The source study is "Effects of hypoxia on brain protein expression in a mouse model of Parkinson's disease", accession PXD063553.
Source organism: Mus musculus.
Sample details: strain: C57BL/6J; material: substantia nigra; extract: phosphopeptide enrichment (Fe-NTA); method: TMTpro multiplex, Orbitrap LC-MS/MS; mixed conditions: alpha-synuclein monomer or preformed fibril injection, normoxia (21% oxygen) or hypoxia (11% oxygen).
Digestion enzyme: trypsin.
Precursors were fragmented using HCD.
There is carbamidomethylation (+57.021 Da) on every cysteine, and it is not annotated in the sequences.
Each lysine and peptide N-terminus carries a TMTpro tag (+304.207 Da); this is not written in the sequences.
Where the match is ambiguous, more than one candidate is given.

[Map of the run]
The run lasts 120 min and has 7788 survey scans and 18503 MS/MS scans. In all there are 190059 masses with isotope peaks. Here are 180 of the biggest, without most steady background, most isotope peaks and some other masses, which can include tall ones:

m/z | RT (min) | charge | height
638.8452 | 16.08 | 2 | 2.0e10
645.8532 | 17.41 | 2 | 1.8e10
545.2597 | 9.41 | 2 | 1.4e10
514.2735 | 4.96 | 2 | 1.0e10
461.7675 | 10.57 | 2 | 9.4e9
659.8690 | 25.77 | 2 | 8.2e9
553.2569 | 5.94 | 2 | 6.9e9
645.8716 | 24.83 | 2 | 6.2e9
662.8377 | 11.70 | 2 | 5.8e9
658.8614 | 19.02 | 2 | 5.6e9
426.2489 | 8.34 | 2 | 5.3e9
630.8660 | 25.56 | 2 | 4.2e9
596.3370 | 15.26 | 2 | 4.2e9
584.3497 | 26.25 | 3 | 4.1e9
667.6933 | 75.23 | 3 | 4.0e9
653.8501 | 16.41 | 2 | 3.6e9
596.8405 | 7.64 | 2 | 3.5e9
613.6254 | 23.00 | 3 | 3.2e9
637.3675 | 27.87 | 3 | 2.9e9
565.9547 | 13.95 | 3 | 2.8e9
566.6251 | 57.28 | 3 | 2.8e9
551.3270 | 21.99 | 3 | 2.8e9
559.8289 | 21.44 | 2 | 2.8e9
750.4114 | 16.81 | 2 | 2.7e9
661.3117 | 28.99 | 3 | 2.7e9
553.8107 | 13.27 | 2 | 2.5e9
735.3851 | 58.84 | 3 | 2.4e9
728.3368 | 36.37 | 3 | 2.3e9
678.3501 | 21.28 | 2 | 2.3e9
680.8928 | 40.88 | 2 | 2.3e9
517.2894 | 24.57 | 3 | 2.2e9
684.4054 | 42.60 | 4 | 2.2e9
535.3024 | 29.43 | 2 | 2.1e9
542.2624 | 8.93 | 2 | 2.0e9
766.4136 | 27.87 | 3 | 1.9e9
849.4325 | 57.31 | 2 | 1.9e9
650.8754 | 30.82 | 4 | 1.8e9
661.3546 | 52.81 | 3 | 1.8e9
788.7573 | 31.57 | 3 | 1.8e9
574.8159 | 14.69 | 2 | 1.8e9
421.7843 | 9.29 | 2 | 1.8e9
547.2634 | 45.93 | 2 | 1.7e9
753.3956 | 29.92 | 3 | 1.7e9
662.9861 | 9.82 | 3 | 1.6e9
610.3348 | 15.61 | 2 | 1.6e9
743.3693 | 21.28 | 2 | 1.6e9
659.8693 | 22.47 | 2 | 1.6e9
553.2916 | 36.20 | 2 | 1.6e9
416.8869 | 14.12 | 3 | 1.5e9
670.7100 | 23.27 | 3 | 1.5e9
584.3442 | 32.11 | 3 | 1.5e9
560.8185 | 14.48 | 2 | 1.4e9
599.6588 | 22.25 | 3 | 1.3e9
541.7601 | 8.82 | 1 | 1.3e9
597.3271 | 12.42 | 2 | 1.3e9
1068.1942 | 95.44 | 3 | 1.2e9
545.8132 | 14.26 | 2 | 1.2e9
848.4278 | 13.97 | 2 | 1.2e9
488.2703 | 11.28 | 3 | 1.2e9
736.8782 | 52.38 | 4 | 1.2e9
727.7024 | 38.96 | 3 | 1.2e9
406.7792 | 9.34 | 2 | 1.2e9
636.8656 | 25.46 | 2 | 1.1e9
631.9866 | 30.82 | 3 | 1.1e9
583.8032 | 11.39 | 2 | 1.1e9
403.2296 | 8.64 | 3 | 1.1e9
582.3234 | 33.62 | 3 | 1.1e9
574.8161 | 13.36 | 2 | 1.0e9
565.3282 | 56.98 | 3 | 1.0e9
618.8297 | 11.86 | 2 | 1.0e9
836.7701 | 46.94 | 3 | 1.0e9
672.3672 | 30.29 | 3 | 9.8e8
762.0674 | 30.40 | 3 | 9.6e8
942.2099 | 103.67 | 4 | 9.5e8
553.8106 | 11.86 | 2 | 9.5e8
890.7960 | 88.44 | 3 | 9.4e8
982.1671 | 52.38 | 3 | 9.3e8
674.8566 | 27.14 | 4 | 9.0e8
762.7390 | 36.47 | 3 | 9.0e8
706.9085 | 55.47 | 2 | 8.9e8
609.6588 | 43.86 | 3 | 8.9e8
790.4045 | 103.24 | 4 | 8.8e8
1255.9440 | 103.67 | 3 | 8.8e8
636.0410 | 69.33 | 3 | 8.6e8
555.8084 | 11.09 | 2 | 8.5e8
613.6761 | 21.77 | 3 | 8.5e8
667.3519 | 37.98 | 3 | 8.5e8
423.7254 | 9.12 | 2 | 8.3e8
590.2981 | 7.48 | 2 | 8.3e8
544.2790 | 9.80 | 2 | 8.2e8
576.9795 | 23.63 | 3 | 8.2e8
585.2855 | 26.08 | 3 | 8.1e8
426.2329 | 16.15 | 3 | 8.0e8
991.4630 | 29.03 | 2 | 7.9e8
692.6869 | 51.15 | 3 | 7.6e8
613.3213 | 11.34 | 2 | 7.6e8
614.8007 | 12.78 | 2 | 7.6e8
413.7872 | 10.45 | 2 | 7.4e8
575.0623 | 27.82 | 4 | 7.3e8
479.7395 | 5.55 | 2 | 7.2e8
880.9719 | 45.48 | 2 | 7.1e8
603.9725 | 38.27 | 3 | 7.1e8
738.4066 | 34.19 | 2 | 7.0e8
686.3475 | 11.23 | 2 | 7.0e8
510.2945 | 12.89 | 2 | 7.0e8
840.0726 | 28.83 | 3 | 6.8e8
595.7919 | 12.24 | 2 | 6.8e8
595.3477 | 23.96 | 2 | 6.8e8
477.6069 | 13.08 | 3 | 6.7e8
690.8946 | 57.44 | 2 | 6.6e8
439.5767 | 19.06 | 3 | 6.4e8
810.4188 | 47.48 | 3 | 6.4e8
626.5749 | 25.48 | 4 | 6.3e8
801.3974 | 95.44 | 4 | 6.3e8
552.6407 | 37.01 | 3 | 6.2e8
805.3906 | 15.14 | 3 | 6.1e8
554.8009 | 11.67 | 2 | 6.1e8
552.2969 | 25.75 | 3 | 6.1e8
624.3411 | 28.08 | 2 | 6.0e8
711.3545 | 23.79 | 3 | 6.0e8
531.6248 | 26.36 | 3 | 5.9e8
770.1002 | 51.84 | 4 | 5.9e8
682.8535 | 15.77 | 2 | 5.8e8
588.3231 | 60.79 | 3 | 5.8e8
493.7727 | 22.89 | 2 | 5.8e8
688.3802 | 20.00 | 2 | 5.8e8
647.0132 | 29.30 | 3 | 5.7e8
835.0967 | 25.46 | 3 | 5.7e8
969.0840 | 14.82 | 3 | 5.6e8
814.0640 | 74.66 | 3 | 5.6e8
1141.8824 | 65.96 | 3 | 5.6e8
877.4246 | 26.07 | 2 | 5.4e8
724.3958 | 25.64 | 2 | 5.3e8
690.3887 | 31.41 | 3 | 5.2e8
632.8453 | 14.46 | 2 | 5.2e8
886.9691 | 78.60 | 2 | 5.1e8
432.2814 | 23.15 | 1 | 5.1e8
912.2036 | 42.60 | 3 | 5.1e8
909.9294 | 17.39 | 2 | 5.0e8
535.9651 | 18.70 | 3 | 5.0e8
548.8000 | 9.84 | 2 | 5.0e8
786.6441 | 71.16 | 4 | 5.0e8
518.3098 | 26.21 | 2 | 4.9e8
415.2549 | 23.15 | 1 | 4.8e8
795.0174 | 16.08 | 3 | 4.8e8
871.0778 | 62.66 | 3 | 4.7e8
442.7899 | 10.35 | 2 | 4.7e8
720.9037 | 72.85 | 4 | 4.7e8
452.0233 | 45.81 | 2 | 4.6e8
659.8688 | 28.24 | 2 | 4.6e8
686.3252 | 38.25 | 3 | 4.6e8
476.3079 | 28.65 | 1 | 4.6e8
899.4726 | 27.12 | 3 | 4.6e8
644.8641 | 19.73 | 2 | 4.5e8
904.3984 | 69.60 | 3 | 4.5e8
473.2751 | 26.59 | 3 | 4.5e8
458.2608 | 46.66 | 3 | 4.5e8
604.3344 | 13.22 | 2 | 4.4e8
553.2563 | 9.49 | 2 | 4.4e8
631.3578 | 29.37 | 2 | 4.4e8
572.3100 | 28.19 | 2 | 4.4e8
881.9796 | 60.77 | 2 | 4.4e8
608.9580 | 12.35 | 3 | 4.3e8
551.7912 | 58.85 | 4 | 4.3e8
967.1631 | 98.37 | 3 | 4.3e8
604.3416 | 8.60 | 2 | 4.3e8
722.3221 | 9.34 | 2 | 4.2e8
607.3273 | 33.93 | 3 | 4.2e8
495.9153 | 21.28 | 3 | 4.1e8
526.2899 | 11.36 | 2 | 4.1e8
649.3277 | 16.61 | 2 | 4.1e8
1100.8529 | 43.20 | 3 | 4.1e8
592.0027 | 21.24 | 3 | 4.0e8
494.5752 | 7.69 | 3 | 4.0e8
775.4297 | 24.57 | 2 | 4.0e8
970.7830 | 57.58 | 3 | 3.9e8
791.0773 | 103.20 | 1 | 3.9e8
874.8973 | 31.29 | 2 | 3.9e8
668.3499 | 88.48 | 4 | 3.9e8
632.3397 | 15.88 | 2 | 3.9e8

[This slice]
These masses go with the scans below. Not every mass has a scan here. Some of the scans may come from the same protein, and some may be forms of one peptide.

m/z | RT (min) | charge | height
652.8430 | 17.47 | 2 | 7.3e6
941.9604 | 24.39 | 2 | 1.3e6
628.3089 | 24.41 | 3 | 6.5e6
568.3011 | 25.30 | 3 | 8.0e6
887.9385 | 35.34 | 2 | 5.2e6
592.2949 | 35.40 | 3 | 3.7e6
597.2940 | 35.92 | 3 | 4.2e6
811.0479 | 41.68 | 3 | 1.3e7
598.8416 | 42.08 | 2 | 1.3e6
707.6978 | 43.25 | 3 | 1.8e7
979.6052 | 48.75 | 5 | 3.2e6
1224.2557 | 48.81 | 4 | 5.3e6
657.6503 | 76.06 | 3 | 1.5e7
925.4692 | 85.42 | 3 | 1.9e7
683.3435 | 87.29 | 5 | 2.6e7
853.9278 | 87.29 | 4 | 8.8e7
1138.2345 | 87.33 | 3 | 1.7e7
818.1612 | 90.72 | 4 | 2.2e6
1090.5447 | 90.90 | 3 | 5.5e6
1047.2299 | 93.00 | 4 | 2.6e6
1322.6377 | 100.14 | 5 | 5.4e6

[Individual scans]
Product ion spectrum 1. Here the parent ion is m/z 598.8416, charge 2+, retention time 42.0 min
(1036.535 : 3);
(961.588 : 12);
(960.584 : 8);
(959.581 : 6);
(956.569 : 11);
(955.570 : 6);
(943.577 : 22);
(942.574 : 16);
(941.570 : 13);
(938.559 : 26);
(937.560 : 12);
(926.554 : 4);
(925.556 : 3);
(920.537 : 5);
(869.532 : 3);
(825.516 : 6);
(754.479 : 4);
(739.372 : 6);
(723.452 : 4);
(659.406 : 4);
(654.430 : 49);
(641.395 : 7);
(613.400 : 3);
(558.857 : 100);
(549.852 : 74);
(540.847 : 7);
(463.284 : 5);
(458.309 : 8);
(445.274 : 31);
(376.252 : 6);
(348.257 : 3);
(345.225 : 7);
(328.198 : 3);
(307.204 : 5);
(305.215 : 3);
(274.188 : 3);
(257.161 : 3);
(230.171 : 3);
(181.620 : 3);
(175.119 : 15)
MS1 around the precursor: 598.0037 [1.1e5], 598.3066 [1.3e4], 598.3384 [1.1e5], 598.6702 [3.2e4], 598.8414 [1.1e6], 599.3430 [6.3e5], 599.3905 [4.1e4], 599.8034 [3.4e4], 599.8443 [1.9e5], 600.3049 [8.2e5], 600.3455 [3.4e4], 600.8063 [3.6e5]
First choice: AS[+79.9663]PVLAVR
Est. probability: 99%
Next best: none close
Peak annotations:
  175.119 y1
  274.188 y2
  345.225 y3
  458.309 y4
  654.430 y6
  376.252 b1
  739.372 b4
  257.161 y2-NH3
  328.198 y3-NH3
  723.452 y7-H3PO4
  445.274 b2-H3PO4
  641.395 b4-H3PO4
  754.479 b5-H3PO4
  825.516 b6-H3PO4
  348.257 a1
  549.852 precursor-H3PO4²⁺
  305.215 tag ion

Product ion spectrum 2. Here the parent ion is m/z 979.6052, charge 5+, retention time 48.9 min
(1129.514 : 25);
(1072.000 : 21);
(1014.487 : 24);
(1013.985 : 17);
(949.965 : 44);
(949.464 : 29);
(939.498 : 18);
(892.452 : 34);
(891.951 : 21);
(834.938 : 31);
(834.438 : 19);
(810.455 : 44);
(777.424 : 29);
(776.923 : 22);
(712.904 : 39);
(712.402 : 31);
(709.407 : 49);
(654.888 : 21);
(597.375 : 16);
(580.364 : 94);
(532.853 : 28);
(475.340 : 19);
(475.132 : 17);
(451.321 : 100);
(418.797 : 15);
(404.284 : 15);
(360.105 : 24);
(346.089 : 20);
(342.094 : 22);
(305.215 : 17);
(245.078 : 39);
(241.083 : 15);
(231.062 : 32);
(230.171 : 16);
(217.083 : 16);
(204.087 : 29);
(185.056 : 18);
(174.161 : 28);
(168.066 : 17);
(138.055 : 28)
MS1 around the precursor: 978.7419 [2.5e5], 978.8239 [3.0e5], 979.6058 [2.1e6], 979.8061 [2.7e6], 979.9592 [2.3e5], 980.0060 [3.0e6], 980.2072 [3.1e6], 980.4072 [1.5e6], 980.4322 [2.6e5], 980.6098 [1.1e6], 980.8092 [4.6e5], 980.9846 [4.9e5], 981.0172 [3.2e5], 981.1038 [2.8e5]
First choice: VKLDEDDEDDDEDDEDDEDDDDDDFDEEETEEK
Est. probability: 99%
Next best: none close
Peak annotations:
  451.321 y1
  580.364 y2
  709.407 y3
  810.455 y4
  939.498 y5
  404.284 b1
  418.797 b2²⁺
  475.340 b3²⁺
  532.853 b4²⁺
  597.375 b5²⁺
  654.888 b6²⁺
  712.402 b7²⁺
  776.923 b8²⁺
  834.438 b9²⁺
  891.951 b10²⁺
  949.464 b11²⁺
  1013.985 b12²⁺
  217.083 internal-DE-CO
  231.062 internal-DD
  245.078 internal-DE
  342.094 internal-DED-H2O
  346.089 internal-DDD
  360.105 internal-DED
  475.132 internal-DEDD
  305.215 tag ion
  712.904 b7²⁺ iso1
  777.424 b8²⁺ iso1
  834.938 b9²⁺ iso1
  892.452 b10²⁺ iso1
  949.965 b11²⁺ iso1
  1014.487 b12²⁺ iso1

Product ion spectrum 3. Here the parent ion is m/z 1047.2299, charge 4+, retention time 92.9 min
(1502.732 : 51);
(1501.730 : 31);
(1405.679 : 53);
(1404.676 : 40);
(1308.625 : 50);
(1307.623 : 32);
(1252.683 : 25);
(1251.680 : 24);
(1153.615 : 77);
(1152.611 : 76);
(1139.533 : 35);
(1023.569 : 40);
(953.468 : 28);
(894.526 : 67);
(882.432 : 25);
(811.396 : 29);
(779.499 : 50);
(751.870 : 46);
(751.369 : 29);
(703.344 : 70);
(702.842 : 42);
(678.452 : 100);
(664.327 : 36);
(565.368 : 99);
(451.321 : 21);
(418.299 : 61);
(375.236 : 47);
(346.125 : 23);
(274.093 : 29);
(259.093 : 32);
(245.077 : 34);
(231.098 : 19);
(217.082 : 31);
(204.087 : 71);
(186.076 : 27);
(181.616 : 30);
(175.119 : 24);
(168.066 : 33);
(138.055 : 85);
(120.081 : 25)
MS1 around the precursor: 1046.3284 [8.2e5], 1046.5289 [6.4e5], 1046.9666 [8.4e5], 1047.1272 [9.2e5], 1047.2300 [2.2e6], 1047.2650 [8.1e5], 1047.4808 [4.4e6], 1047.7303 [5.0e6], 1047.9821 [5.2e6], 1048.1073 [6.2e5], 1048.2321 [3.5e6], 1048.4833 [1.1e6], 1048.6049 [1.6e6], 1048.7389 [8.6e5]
First choice: LFITDEEVGAEETETDTFDGT[+79.9663]PPPAGEAAFSSDSLR
Est. probability: 40%
Next best: LFITDEEVGAEET[+79.9663]ETDTFDGTPPPAGEAAFSSDSLR [20%]; LFITDEEVGAEETET[+79.9663]DTFDGTPPPAGEAAFSSDSLR [20%]; LFITDEEVGAEETETDT[+79.9663]FDGTPPPAGEAAFSSDSLR [20%]
Peak annotations for the first candidate:
  175.119 y1
  375.236 y3
  664.327 y6
  811.396 y7
  882.432 y8
  953.468 y9
  1139.533 y11
  1307.623 y13
  1404.676 y14
  702.842 y14²⁺
  1501.730 y15
  751.369 y15²⁺
  418.299 b1
  565.368 b2
  678.452 b3
  779.499 b4
  894.526 b5
  1023.569 b6
  1152.611 b7
  1251.680 b8
  217.082 internal-TD
  231.098 internal-ET
  245.077 internal-DE
  259.093 internal-EE
  346.125 internal-TDE
  120.081 imm(F)
  703.344 y14²⁺ iso1
  751.870 y15²⁺ iso1
  1153.615 b7 iso1
  1252.683 b8 iso1
  1308.625 y13 iso1
  1405.679 y14 iso1
  1502.732 y15 iso1

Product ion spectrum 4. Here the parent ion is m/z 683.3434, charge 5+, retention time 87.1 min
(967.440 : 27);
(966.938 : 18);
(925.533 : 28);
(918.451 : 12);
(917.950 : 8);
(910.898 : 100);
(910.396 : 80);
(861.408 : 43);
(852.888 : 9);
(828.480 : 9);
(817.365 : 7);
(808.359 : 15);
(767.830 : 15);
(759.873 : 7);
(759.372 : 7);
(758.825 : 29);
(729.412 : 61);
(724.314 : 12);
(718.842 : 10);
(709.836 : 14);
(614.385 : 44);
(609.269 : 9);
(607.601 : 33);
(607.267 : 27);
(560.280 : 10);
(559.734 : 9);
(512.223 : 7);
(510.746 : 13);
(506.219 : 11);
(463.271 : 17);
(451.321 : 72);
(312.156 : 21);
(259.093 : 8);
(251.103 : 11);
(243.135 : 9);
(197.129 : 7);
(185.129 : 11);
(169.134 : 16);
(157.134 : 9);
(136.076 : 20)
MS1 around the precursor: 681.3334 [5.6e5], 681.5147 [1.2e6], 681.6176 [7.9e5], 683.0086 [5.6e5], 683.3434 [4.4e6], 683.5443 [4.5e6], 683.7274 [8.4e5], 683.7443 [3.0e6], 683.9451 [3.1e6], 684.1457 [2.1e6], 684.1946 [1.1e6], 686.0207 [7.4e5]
First choice: EHS[+79.9663]NEHVTESVADLLALEEPVDYK
Est. probability: 99%
Next best: none close
Peak annotations:
  451.321 y1
  614.385 y2
  729.412 y3
  828.480 y4
  925.533 y5
  463.271 y5²⁺
  559.734 b6²⁺
  609.269 b7²⁺
  724.314 b9²⁺
  767.830 b10²⁺
  512.223 b10³⁺
  817.365 b11²⁺
  852.888 b12²⁺
  910.396 b13²⁺
  607.267 b13³⁺
  966.938 b14²⁺
  510.746 b6-H3PO4²⁺
  560.280 b7-H3PO4²⁺
  718.842 b10-H3PO4²⁺
  758.825 b10-H2O²⁺
  808.359 b11-H2O²⁺
  861.408 b13-H3PO4²⁺
  917.950 b14-H3PO4²⁺
  157.134 internal-LA-CO
  169.134 internal-PV-CO
  185.129 internal-LA
  197.129 internal-PV
  243.135 internal-LE
  259.093 internal-EE
  312.156 internal-PVD
  136.076 imm(Y)
  607.601 b13³⁺ iso1
  910.898 b13²⁺ iso1
  918.451 b14-H3PO4²⁺ iso1
  967.440 b14²⁺ iso1

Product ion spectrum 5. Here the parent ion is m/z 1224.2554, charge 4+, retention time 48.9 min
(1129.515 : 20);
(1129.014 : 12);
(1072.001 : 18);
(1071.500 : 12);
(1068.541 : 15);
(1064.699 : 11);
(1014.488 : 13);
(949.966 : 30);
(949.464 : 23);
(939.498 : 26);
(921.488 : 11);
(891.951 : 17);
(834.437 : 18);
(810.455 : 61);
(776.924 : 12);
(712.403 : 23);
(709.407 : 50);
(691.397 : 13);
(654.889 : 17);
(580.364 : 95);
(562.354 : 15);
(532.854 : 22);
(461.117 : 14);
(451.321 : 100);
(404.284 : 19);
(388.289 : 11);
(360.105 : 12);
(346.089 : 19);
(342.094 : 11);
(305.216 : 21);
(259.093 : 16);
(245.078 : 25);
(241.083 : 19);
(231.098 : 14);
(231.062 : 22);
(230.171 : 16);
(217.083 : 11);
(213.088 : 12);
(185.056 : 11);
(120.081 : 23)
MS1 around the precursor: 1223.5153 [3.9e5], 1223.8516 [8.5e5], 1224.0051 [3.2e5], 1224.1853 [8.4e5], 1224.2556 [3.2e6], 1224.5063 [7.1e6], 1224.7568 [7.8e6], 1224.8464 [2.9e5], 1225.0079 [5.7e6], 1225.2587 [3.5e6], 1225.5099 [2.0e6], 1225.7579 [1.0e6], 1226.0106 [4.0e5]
Same neutral mass as scan 2, in a different charge state and at about the same time. Recurring here: that scan's b9²⁺, b10²⁺, b11²⁺, y1, y2, y3, y4 and y5.
First choice: VKLDEDDEDDDEDDEDDEDDDDDDFDEEETEEK
Est. probability: 99%
Next best: none close
Peak annotations:
  451.321 y1
  580.364 y2
  709.407 y3
  810.455 y4
  939.498 y5
  1068.541 y6
  404.284 b1
  1064.699 b4
  532.854 b4²⁺
  654.889 b6²⁺
  712.403 b7²⁺
  776.924 b8²⁺
  834.437 b9²⁺
  891.951 b10²⁺
  949.464 b11²⁺
  1071.500 b13²⁺
  1129.014 b14²⁺
  562.354 y2-H2O
  691.397 y3-H2O
  921.488 y5-H2O
  213.088 internal-ET-H2O
  217.083 internal-DE-CO
  231.062 internal-DD
  231.098 internal-ET
  241.083 internal-EE-H2O
  245.078 internal-DE
  259.093 internal-EE
  342.094 internal-DED-H2O
  346.089 internal-DDD
  360.105 internal-DED
  461.117 internal-DDDD
  120.081 imm(F)
  305.216 tag ion
  949.966 b11²⁺ iso1
  1072.001 b13²⁺ iso1
  1129.515 b14²⁺ iso1

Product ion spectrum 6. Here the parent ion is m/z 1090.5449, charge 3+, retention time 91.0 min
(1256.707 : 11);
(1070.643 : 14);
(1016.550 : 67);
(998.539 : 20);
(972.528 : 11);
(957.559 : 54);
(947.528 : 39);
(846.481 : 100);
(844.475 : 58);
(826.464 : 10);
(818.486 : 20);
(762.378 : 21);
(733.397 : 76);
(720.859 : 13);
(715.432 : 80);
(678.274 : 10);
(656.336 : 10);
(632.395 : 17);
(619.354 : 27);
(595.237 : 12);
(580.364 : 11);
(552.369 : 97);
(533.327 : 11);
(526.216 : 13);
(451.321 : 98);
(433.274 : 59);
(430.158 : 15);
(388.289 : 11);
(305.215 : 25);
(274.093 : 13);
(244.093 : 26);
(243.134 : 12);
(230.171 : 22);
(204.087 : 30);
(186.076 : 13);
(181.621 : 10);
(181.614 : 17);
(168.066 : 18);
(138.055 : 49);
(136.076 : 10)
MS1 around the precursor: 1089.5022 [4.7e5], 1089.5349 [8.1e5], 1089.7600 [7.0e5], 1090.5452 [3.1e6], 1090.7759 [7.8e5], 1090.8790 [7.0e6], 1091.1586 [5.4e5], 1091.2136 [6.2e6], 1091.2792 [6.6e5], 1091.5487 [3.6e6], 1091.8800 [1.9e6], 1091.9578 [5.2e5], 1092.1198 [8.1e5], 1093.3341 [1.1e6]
First choice: QWNLTS[+79.9663]PSEETLNEGEILEYTK
Est. probability: 90%
Next best: none close
Peak annotations:
  451.321 y1
  552.369 y2
  715.432 y3
  844.475 y4
  957.559 y5
  1070.643 y6
  1256.707 y8
  433.274 b1
  619.354 b2
  733.397 b3
  846.481 b4
  947.528 b5
  826.464 y4-H2O
  1016.550 b6-H3PO4
  818.486 a4
  243.134 internal-EI
  244.093 internal-NE
  430.158 internal-NEGE
  136.076 imm(Y)
  305.215 tag ion

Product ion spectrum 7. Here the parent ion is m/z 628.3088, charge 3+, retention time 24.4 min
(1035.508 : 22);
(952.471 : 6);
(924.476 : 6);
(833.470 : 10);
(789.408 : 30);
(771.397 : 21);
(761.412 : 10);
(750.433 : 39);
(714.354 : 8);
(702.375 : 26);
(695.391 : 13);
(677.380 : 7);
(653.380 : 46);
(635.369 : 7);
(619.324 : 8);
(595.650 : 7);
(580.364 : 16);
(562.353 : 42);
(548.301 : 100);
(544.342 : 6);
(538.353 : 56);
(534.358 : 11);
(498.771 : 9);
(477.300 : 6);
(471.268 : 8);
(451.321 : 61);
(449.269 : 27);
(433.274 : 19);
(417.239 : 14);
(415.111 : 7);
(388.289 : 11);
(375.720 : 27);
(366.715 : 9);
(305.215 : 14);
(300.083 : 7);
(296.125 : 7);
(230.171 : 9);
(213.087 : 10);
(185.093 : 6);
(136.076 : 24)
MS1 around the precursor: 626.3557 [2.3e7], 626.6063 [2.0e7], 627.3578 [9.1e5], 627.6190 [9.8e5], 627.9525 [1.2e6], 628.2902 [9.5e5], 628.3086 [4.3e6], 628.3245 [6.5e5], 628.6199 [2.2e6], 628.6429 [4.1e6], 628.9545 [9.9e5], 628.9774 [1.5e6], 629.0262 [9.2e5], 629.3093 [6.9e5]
First choice: QDPGSYT[+79.9663]PDSK
Est. probability: 99%
Next best: none close
Peak annotations:
  451.321 y1
  538.353 y2
  653.380 y3
  750.433 y4
  375.720 y4²⁺
  433.274 b1
  548.301 b2
  702.375 b4
  789.408 b5
  952.471 b6
  635.369 y3-H2O
  366.715 y4-H2O²⁺
  833.470 y5-H3PO4
  417.239 y5-H3PO4²⁺
  498.771 y6-H3PO4²⁺
  619.324 y9-H3PO4²⁺
  771.397 b5-H2O
  1035.508 b7-H3PO4
  761.412 a5
  924.476 a6
  595.650 precursor-H3PO4³⁺
  185.093 internal-DP-CO
  213.087 internal-DP
  136.076 imm(Y)
  305.215 tag ion

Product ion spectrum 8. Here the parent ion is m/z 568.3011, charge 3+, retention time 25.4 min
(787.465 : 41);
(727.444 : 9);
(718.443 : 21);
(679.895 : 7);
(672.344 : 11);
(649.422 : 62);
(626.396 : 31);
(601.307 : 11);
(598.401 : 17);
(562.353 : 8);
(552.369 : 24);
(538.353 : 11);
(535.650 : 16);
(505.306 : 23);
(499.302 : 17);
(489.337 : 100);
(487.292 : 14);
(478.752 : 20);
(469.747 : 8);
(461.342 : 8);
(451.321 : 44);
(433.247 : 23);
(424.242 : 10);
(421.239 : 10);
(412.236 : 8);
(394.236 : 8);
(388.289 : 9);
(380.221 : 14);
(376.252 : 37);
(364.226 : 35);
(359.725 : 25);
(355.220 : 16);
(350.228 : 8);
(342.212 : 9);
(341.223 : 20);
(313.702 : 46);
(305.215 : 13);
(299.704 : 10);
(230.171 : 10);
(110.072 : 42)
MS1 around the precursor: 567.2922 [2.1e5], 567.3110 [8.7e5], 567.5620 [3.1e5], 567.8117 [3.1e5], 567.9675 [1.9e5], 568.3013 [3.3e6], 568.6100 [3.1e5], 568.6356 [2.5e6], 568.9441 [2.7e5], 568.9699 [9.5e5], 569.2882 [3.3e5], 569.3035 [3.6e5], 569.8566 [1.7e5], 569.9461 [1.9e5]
First choice: ALHTCS[+79.9663]PTK
Est. probability: 99%
Next best: none close
Peak annotations:
  451.321 y1
  552.369 y2
  649.422 y3
  376.252 b1
  489.337 b2
  626.396 b3
  313.702 b3²⁺
  727.444 b4
  364.226 b4²⁺
  718.443 y4-H3PO4
  359.725 y4-H3PO4²⁺
  355.220 b4-H2O²⁺
  478.752 b6-H3PO4²⁺
  461.342 a2
  598.401 a3
  110.072 imm(H)
  305.215 tag ion

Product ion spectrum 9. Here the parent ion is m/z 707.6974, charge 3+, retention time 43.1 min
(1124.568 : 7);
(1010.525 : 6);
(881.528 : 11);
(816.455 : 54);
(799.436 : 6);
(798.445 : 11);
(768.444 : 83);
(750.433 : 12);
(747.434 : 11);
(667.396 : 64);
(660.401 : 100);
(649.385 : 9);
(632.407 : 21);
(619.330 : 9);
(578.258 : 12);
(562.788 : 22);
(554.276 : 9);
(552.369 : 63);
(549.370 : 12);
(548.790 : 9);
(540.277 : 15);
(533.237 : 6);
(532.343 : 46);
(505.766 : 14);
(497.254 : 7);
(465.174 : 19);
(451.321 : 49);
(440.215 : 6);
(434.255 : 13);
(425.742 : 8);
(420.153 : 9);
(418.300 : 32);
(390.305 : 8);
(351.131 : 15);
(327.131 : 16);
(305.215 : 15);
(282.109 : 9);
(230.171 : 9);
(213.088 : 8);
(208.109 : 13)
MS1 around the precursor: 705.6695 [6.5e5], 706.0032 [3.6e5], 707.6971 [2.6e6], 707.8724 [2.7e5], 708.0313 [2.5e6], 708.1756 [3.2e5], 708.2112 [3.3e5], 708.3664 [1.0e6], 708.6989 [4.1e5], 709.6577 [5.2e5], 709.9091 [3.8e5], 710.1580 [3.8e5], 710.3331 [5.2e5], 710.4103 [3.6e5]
First choice: LNQSS[+79.9663]PDNLTDTK
Est. probability: 98%
Next best: none close
Peak annotations:
  451.321 y1
  552.369 y2
  667.396 y3
  768.444 y4
  881.528 y5
  418.300 b1
  532.343 b2
  660.401 b3
  747.434 b4
  649.385 y3-H2O
  750.433 y4-H2O
  816.455 b5-H3PO4
  390.305 a1
  632.407 a3
  213.088 internal-PD
  327.131 internal-PDN
  440.215 internal-PDNL
  305.215 tag ion

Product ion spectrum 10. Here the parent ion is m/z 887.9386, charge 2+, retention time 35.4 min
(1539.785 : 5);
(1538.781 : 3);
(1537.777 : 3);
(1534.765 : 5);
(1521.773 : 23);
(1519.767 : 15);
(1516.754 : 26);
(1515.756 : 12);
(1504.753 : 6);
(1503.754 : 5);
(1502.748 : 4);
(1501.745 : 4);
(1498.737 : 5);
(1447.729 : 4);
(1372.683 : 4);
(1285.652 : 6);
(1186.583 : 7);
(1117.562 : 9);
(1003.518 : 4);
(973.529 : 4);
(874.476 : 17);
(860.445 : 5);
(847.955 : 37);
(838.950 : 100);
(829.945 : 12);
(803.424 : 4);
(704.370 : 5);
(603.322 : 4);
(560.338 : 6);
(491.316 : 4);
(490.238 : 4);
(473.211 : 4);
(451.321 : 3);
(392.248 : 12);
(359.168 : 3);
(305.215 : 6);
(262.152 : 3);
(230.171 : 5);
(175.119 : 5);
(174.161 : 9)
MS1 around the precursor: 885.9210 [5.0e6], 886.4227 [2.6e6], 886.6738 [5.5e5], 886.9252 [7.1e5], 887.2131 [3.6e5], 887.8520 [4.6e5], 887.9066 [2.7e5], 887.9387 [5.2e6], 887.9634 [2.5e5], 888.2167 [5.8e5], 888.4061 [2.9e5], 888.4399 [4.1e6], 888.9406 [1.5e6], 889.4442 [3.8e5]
First choice: SVS[+79.9663]NEGLTLNNSR
Est. probability: 99%
Next best: none close
Peak annotations:
  175.119 y1
  262.152 y2
  490.238 y4
  603.322 y5
  704.370 y6
  874.476 y8
  1003.518 y9
  1117.562 y10
  392.248 b1
  491.316 b2
  359.168 y3-NH3
  473.211 y4-NH3
  1186.583 y11-H3PO4
  560.338 b3-H3PO4
  803.424 b5-H3PO4
  860.445 b6-H3PO4
  973.529 b7-H3PO4
  838.950 precursor-H3PO4²⁺
  305.215 tag ion

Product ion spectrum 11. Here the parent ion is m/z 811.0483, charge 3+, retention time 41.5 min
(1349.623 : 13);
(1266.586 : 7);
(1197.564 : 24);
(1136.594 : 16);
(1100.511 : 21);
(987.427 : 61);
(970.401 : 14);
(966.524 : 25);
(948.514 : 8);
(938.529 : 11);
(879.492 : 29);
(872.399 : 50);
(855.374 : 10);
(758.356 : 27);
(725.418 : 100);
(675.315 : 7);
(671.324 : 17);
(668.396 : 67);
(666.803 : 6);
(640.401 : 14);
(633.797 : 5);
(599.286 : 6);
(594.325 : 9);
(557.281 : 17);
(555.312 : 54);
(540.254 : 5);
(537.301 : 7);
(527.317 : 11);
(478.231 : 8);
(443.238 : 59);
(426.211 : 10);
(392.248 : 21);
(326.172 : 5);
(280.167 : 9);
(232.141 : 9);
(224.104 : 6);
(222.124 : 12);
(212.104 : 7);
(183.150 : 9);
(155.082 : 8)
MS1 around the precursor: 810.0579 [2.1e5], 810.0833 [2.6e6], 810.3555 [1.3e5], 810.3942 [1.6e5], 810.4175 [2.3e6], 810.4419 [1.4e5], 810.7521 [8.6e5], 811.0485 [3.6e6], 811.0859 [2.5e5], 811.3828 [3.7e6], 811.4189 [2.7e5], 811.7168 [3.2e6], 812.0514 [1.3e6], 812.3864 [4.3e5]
First choice: SYLGPGSTS[+79.9663]PLDNSNNPNGR
Est. probability: 98%
Next best: none close
Peak annotations:
  232.141 y2
  443.238 y4
  222.124 y4²⁺
  557.281 y5
  671.324 y6
  758.356 y7
  872.399 y8
  987.427 y9
  1100.511 y10
  1197.564 y11
  599.286 y11²⁺
  392.248 b1
  555.312 b2
  668.396 b3
  725.418 b4
  879.492 b6
  966.524 b7
  426.211 y4-NH3
  540.254 y5-NH3
  855.374 y8-NH3
  970.401 y9-NH3
  1266.586 y12-H3PO4
  633.797 y12-H3PO4²⁺
  537.301 b2-H2O
  948.514 b7-H2O
  1136.594 b9-H3PO4
  527.317 a2
  640.401 a3
  938.529 a7
  155.082 internal-GP
  212.104 internal-NP
  326.172 internal-PLD

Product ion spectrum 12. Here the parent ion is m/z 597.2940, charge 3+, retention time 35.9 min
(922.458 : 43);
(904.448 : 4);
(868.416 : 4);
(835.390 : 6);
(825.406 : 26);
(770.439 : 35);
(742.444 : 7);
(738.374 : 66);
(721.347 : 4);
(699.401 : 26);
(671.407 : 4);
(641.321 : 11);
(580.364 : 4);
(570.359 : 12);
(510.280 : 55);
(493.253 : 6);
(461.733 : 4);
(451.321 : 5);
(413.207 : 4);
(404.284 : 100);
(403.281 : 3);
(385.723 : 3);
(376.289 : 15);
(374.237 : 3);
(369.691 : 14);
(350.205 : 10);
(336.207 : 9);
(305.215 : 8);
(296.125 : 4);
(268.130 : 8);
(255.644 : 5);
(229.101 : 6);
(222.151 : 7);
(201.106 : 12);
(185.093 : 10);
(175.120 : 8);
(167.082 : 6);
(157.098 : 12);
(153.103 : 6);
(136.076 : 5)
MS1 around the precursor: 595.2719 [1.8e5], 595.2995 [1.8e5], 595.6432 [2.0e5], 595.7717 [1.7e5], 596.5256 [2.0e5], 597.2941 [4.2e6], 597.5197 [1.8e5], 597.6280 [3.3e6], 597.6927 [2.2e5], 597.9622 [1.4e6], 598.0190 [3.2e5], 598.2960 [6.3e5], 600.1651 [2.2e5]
First choice: VPS[+79.9663]EAPSPMPTHR
Est. probability: 99%
Next best: none close
Peak annotations:
  175.120 y1
  510.280 y4
  255.644 y4²⁺
  641.321 y5
  738.374 y6
  369.691 y6²⁺
  825.406 y7
  413.207 y7²⁺
  922.458 y8
  461.733 y8²⁺
  404.284 b1
  868.416 b5
  493.253 y4-NH3
  721.347 y6-NH3
  904.448 y8-H2O
  570.359 b3-H3PO4
  699.401 b4-H3PO4
  770.439 b5-H3PO4
  376.289 a1
  157.098 internal-PS-CO
  167.082 internal-PS-H2O
  185.093 internal-PS
  201.106 internal-PM-CO
  229.101 internal-PM
  305.215 tag ion

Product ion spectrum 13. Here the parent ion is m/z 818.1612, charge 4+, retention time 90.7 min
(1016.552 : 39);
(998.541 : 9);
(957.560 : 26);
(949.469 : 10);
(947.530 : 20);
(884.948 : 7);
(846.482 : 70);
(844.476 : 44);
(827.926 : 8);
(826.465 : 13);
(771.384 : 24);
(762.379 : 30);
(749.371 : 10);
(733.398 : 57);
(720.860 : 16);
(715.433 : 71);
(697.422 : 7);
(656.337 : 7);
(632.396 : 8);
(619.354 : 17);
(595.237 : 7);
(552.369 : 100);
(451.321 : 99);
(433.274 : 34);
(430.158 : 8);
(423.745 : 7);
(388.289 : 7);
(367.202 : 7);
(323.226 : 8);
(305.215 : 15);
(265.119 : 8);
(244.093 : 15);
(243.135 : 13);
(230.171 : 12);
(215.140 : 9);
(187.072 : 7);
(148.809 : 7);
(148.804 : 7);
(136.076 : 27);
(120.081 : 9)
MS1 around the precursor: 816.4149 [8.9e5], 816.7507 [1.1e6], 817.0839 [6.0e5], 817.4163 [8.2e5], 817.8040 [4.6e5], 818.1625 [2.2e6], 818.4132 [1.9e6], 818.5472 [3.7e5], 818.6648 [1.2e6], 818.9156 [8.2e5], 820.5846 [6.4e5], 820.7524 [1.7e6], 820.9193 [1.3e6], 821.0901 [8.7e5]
Same neutral mass as scan 6, in a different charge state and at about the same time. Shared peaks include scan 6's b3, b4, b5, y1, y2, y3, y4 and y5.
First choice: QWNLTS[+79.9663]PSEETLNEGEILEYTK
Est. probability: 90%
Next best: none close
Peak annotations:
  451.321 y1
  552.369 y2
  715.433 y3
  844.476 y4
  957.560 y5
  433.274 b1
  619.354 b2
  733.398 b3
  846.482 b4
  947.530 b5
  697.422 y3-H2O
  826.465 y4-H2O
  1016.552 b6-H3PO4
  187.072 internal-EG
  215.140 internal-LT
  243.135 internal-EI
  244.093 internal-NE
  265.119 internal-YT
  430.158 internal-NEGE
  136.076 imm(Y)
  305.215 tag ion

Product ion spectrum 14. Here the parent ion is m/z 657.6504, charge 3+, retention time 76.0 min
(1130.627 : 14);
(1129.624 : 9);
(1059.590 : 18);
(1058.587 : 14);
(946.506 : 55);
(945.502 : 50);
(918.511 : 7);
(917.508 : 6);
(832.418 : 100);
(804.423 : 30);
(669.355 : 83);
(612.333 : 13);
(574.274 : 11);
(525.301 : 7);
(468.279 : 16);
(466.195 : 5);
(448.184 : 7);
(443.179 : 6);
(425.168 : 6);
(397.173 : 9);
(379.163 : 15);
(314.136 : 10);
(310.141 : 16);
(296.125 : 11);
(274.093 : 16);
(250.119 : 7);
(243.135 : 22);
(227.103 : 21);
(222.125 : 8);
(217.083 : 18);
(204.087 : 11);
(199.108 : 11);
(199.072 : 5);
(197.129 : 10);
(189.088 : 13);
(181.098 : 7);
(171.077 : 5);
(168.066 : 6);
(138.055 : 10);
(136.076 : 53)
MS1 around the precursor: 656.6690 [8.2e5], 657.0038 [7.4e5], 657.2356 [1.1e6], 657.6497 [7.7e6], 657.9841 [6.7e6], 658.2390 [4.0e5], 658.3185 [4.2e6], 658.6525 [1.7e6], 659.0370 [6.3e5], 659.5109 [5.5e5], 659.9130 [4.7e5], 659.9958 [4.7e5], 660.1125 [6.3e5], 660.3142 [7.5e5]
First choice: YGSGYLLAST[+79.9663]PESEL
Est. probability: 65%
Next best: YGSGYLLAS[+79.9663]TPESEL [30%]
Peak annotations for the first candidate:
  574.274 y5
  468.279 b1
  525.301 b2
  612.333 b3
  669.355 b4
  832.418 b5
  945.502 b6
  1058.587 b7
  1129.624 b8
  243.135 y2-H2O
  804.423 a5
  917.508 a6
  189.088 internal-ES-CO
  199.072 internal-ES-H2O
  199.108 internal-PE-CO
  217.083 internal-ES
  227.103 internal-PE
  296.125 internal-PES-H2O
  314.136 internal-PES
  443.179 internal-PESE
  136.076 imm(Y)
  918.511 a6 iso1
  946.506 b6 iso1
  1059.590 b7 iso1

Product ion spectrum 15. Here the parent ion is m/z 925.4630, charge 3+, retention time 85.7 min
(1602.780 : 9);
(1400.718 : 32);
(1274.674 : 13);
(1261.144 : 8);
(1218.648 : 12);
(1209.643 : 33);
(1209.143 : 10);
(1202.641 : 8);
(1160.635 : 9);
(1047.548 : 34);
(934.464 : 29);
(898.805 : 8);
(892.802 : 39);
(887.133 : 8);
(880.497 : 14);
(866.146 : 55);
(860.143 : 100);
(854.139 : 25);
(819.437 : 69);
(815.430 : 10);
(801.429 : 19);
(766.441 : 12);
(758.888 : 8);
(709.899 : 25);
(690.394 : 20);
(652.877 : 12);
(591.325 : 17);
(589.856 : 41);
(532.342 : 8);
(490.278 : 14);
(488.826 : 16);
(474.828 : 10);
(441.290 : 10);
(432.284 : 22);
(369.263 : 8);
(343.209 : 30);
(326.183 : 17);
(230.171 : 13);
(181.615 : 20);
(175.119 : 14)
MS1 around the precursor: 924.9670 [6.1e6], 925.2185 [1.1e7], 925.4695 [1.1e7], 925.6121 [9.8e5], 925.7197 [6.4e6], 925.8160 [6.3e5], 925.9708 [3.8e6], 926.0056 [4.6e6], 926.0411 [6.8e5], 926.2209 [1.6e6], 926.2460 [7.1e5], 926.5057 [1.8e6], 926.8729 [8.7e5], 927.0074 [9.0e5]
First choice: KGS[+79.9663]ISDGS[+79.9663]NILDEVTFPAR
Est. probability: 98%
Next best: none close
Peak annotations:
  175.119 y1
  343.209 y3
  490.278 y4
  591.325 y5
  690.394 y6
  819.437 y7
  934.464 y8
  1047.548 y9
  1160.635 y10
  1274.674 y11
  369.263 b1²⁺
  326.183 y3-NH3
  801.429 y7-H2O
  1400.718 y13-H3PO4
  1602.780 y15-H3PO4
  432.284 b3-H3PO4²⁺
  488.826 b4-H3PO4²⁺
  532.342 b5-H3PO4²⁺
  589.856 b6-H3PO4²⁺
  758.888 b9-H3PO4²⁺
  815.430 b10-H3PO4²⁺
  892.802 precursor-H3PO4³⁺

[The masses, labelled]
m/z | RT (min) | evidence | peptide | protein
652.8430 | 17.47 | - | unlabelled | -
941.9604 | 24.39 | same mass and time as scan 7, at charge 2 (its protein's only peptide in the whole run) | QDPGSYT[+79.9663]PDSK | Mlc1 (rests on one peptide)
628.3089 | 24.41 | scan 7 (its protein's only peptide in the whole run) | QDPGSYT[+79.9663]PDSK | Mlc1 (rests on one peptide)
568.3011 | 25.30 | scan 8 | ALHTCS[+79.9663]PTK | Kcnq5
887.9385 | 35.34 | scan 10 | SVS[+79.9663]NEGLTLNNSR | Camsap2
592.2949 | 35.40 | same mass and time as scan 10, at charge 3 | SVS[+79.9663]NEGLTLNNSR | Camsap2
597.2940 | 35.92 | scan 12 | VPS[+79.9663]EAPSPMPTHR | Slc6a17
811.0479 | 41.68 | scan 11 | SYLGPGSTS[+79.9663]PLDNSNNPNGR | Slc6a17
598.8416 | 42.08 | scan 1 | AS[+79.9663]PVLAVR | Speg
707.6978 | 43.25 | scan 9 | LNQSS[+79.9663]PDNLTDTK | Camsap2
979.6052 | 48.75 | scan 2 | VKLDEDDEDDDEDDEDDEDDDDDDFDEEETEEK | Npm1
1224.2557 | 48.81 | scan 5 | VKLDEDDEDDDEDDEDDEDDDDDDFDEEETEEK | Npm1
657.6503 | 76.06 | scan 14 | YGSGYLLAST[+79.9663]PESEL (site uncertain) | Slc6a17
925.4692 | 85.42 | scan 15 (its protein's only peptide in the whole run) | KGS[+79.9663]ISDGS[+79.9663]NILDEVTFPAR | Mlc1 (rests on one peptide)
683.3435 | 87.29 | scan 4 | EHS[+79.9663]NEHVTESVADLLALEEPVDYK | Slc6a17
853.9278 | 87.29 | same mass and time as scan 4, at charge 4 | EHS[+79.9663]NEHVTESVADLLALEEPVDYK | Slc6a17
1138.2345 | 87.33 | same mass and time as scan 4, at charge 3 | EHS[+79.9663]NEHVTESVADLLALEEPVDYK | Slc6a17
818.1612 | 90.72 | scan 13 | QWNLTS[+79.9663]PSEETLNEGEILEYTK | Camsap2
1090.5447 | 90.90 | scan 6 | QWNLTS[+79.9663]PSEETLNEGEILEYTK | Camsap2
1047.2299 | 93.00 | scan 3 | LFITDEEVGAEETETDTFDGT[+79.9663]PPPAGEAAFSSDSLR (site uncertain) | Kcnq5
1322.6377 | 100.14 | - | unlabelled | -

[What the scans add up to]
- Scans 3 and 8: 2 peptides of Potassium voltage-gated channel subfamily KQT member 5 (Kcnq5, Q9JK45). These scans cover residues 400-408 and 870-905 of its 933 residues.
- Scans 4, 11, 12 and 14: 4 peptides of Sodium-dependent neutral amino acid transporter SLC6A17 (Slc6a17, Q8BJI1). These scans cover residues 11-34 and 680-727 of its 727 residues.
- Scans 6, 9, 10 and 13: 3 peptides of Calmodulin-regulated spectrin-associated protein 2 (Camsap2, Q8C1B1). These scans cover residues 437-449, 569-581 and 846-867 of its 1461 residues.
- Scans 7 and 15: 2 peptides of Membrane protein MLC1 (Mlc1, Q8VHK5). These scans cover residues 29-39 and 181-199 of its 382 residues.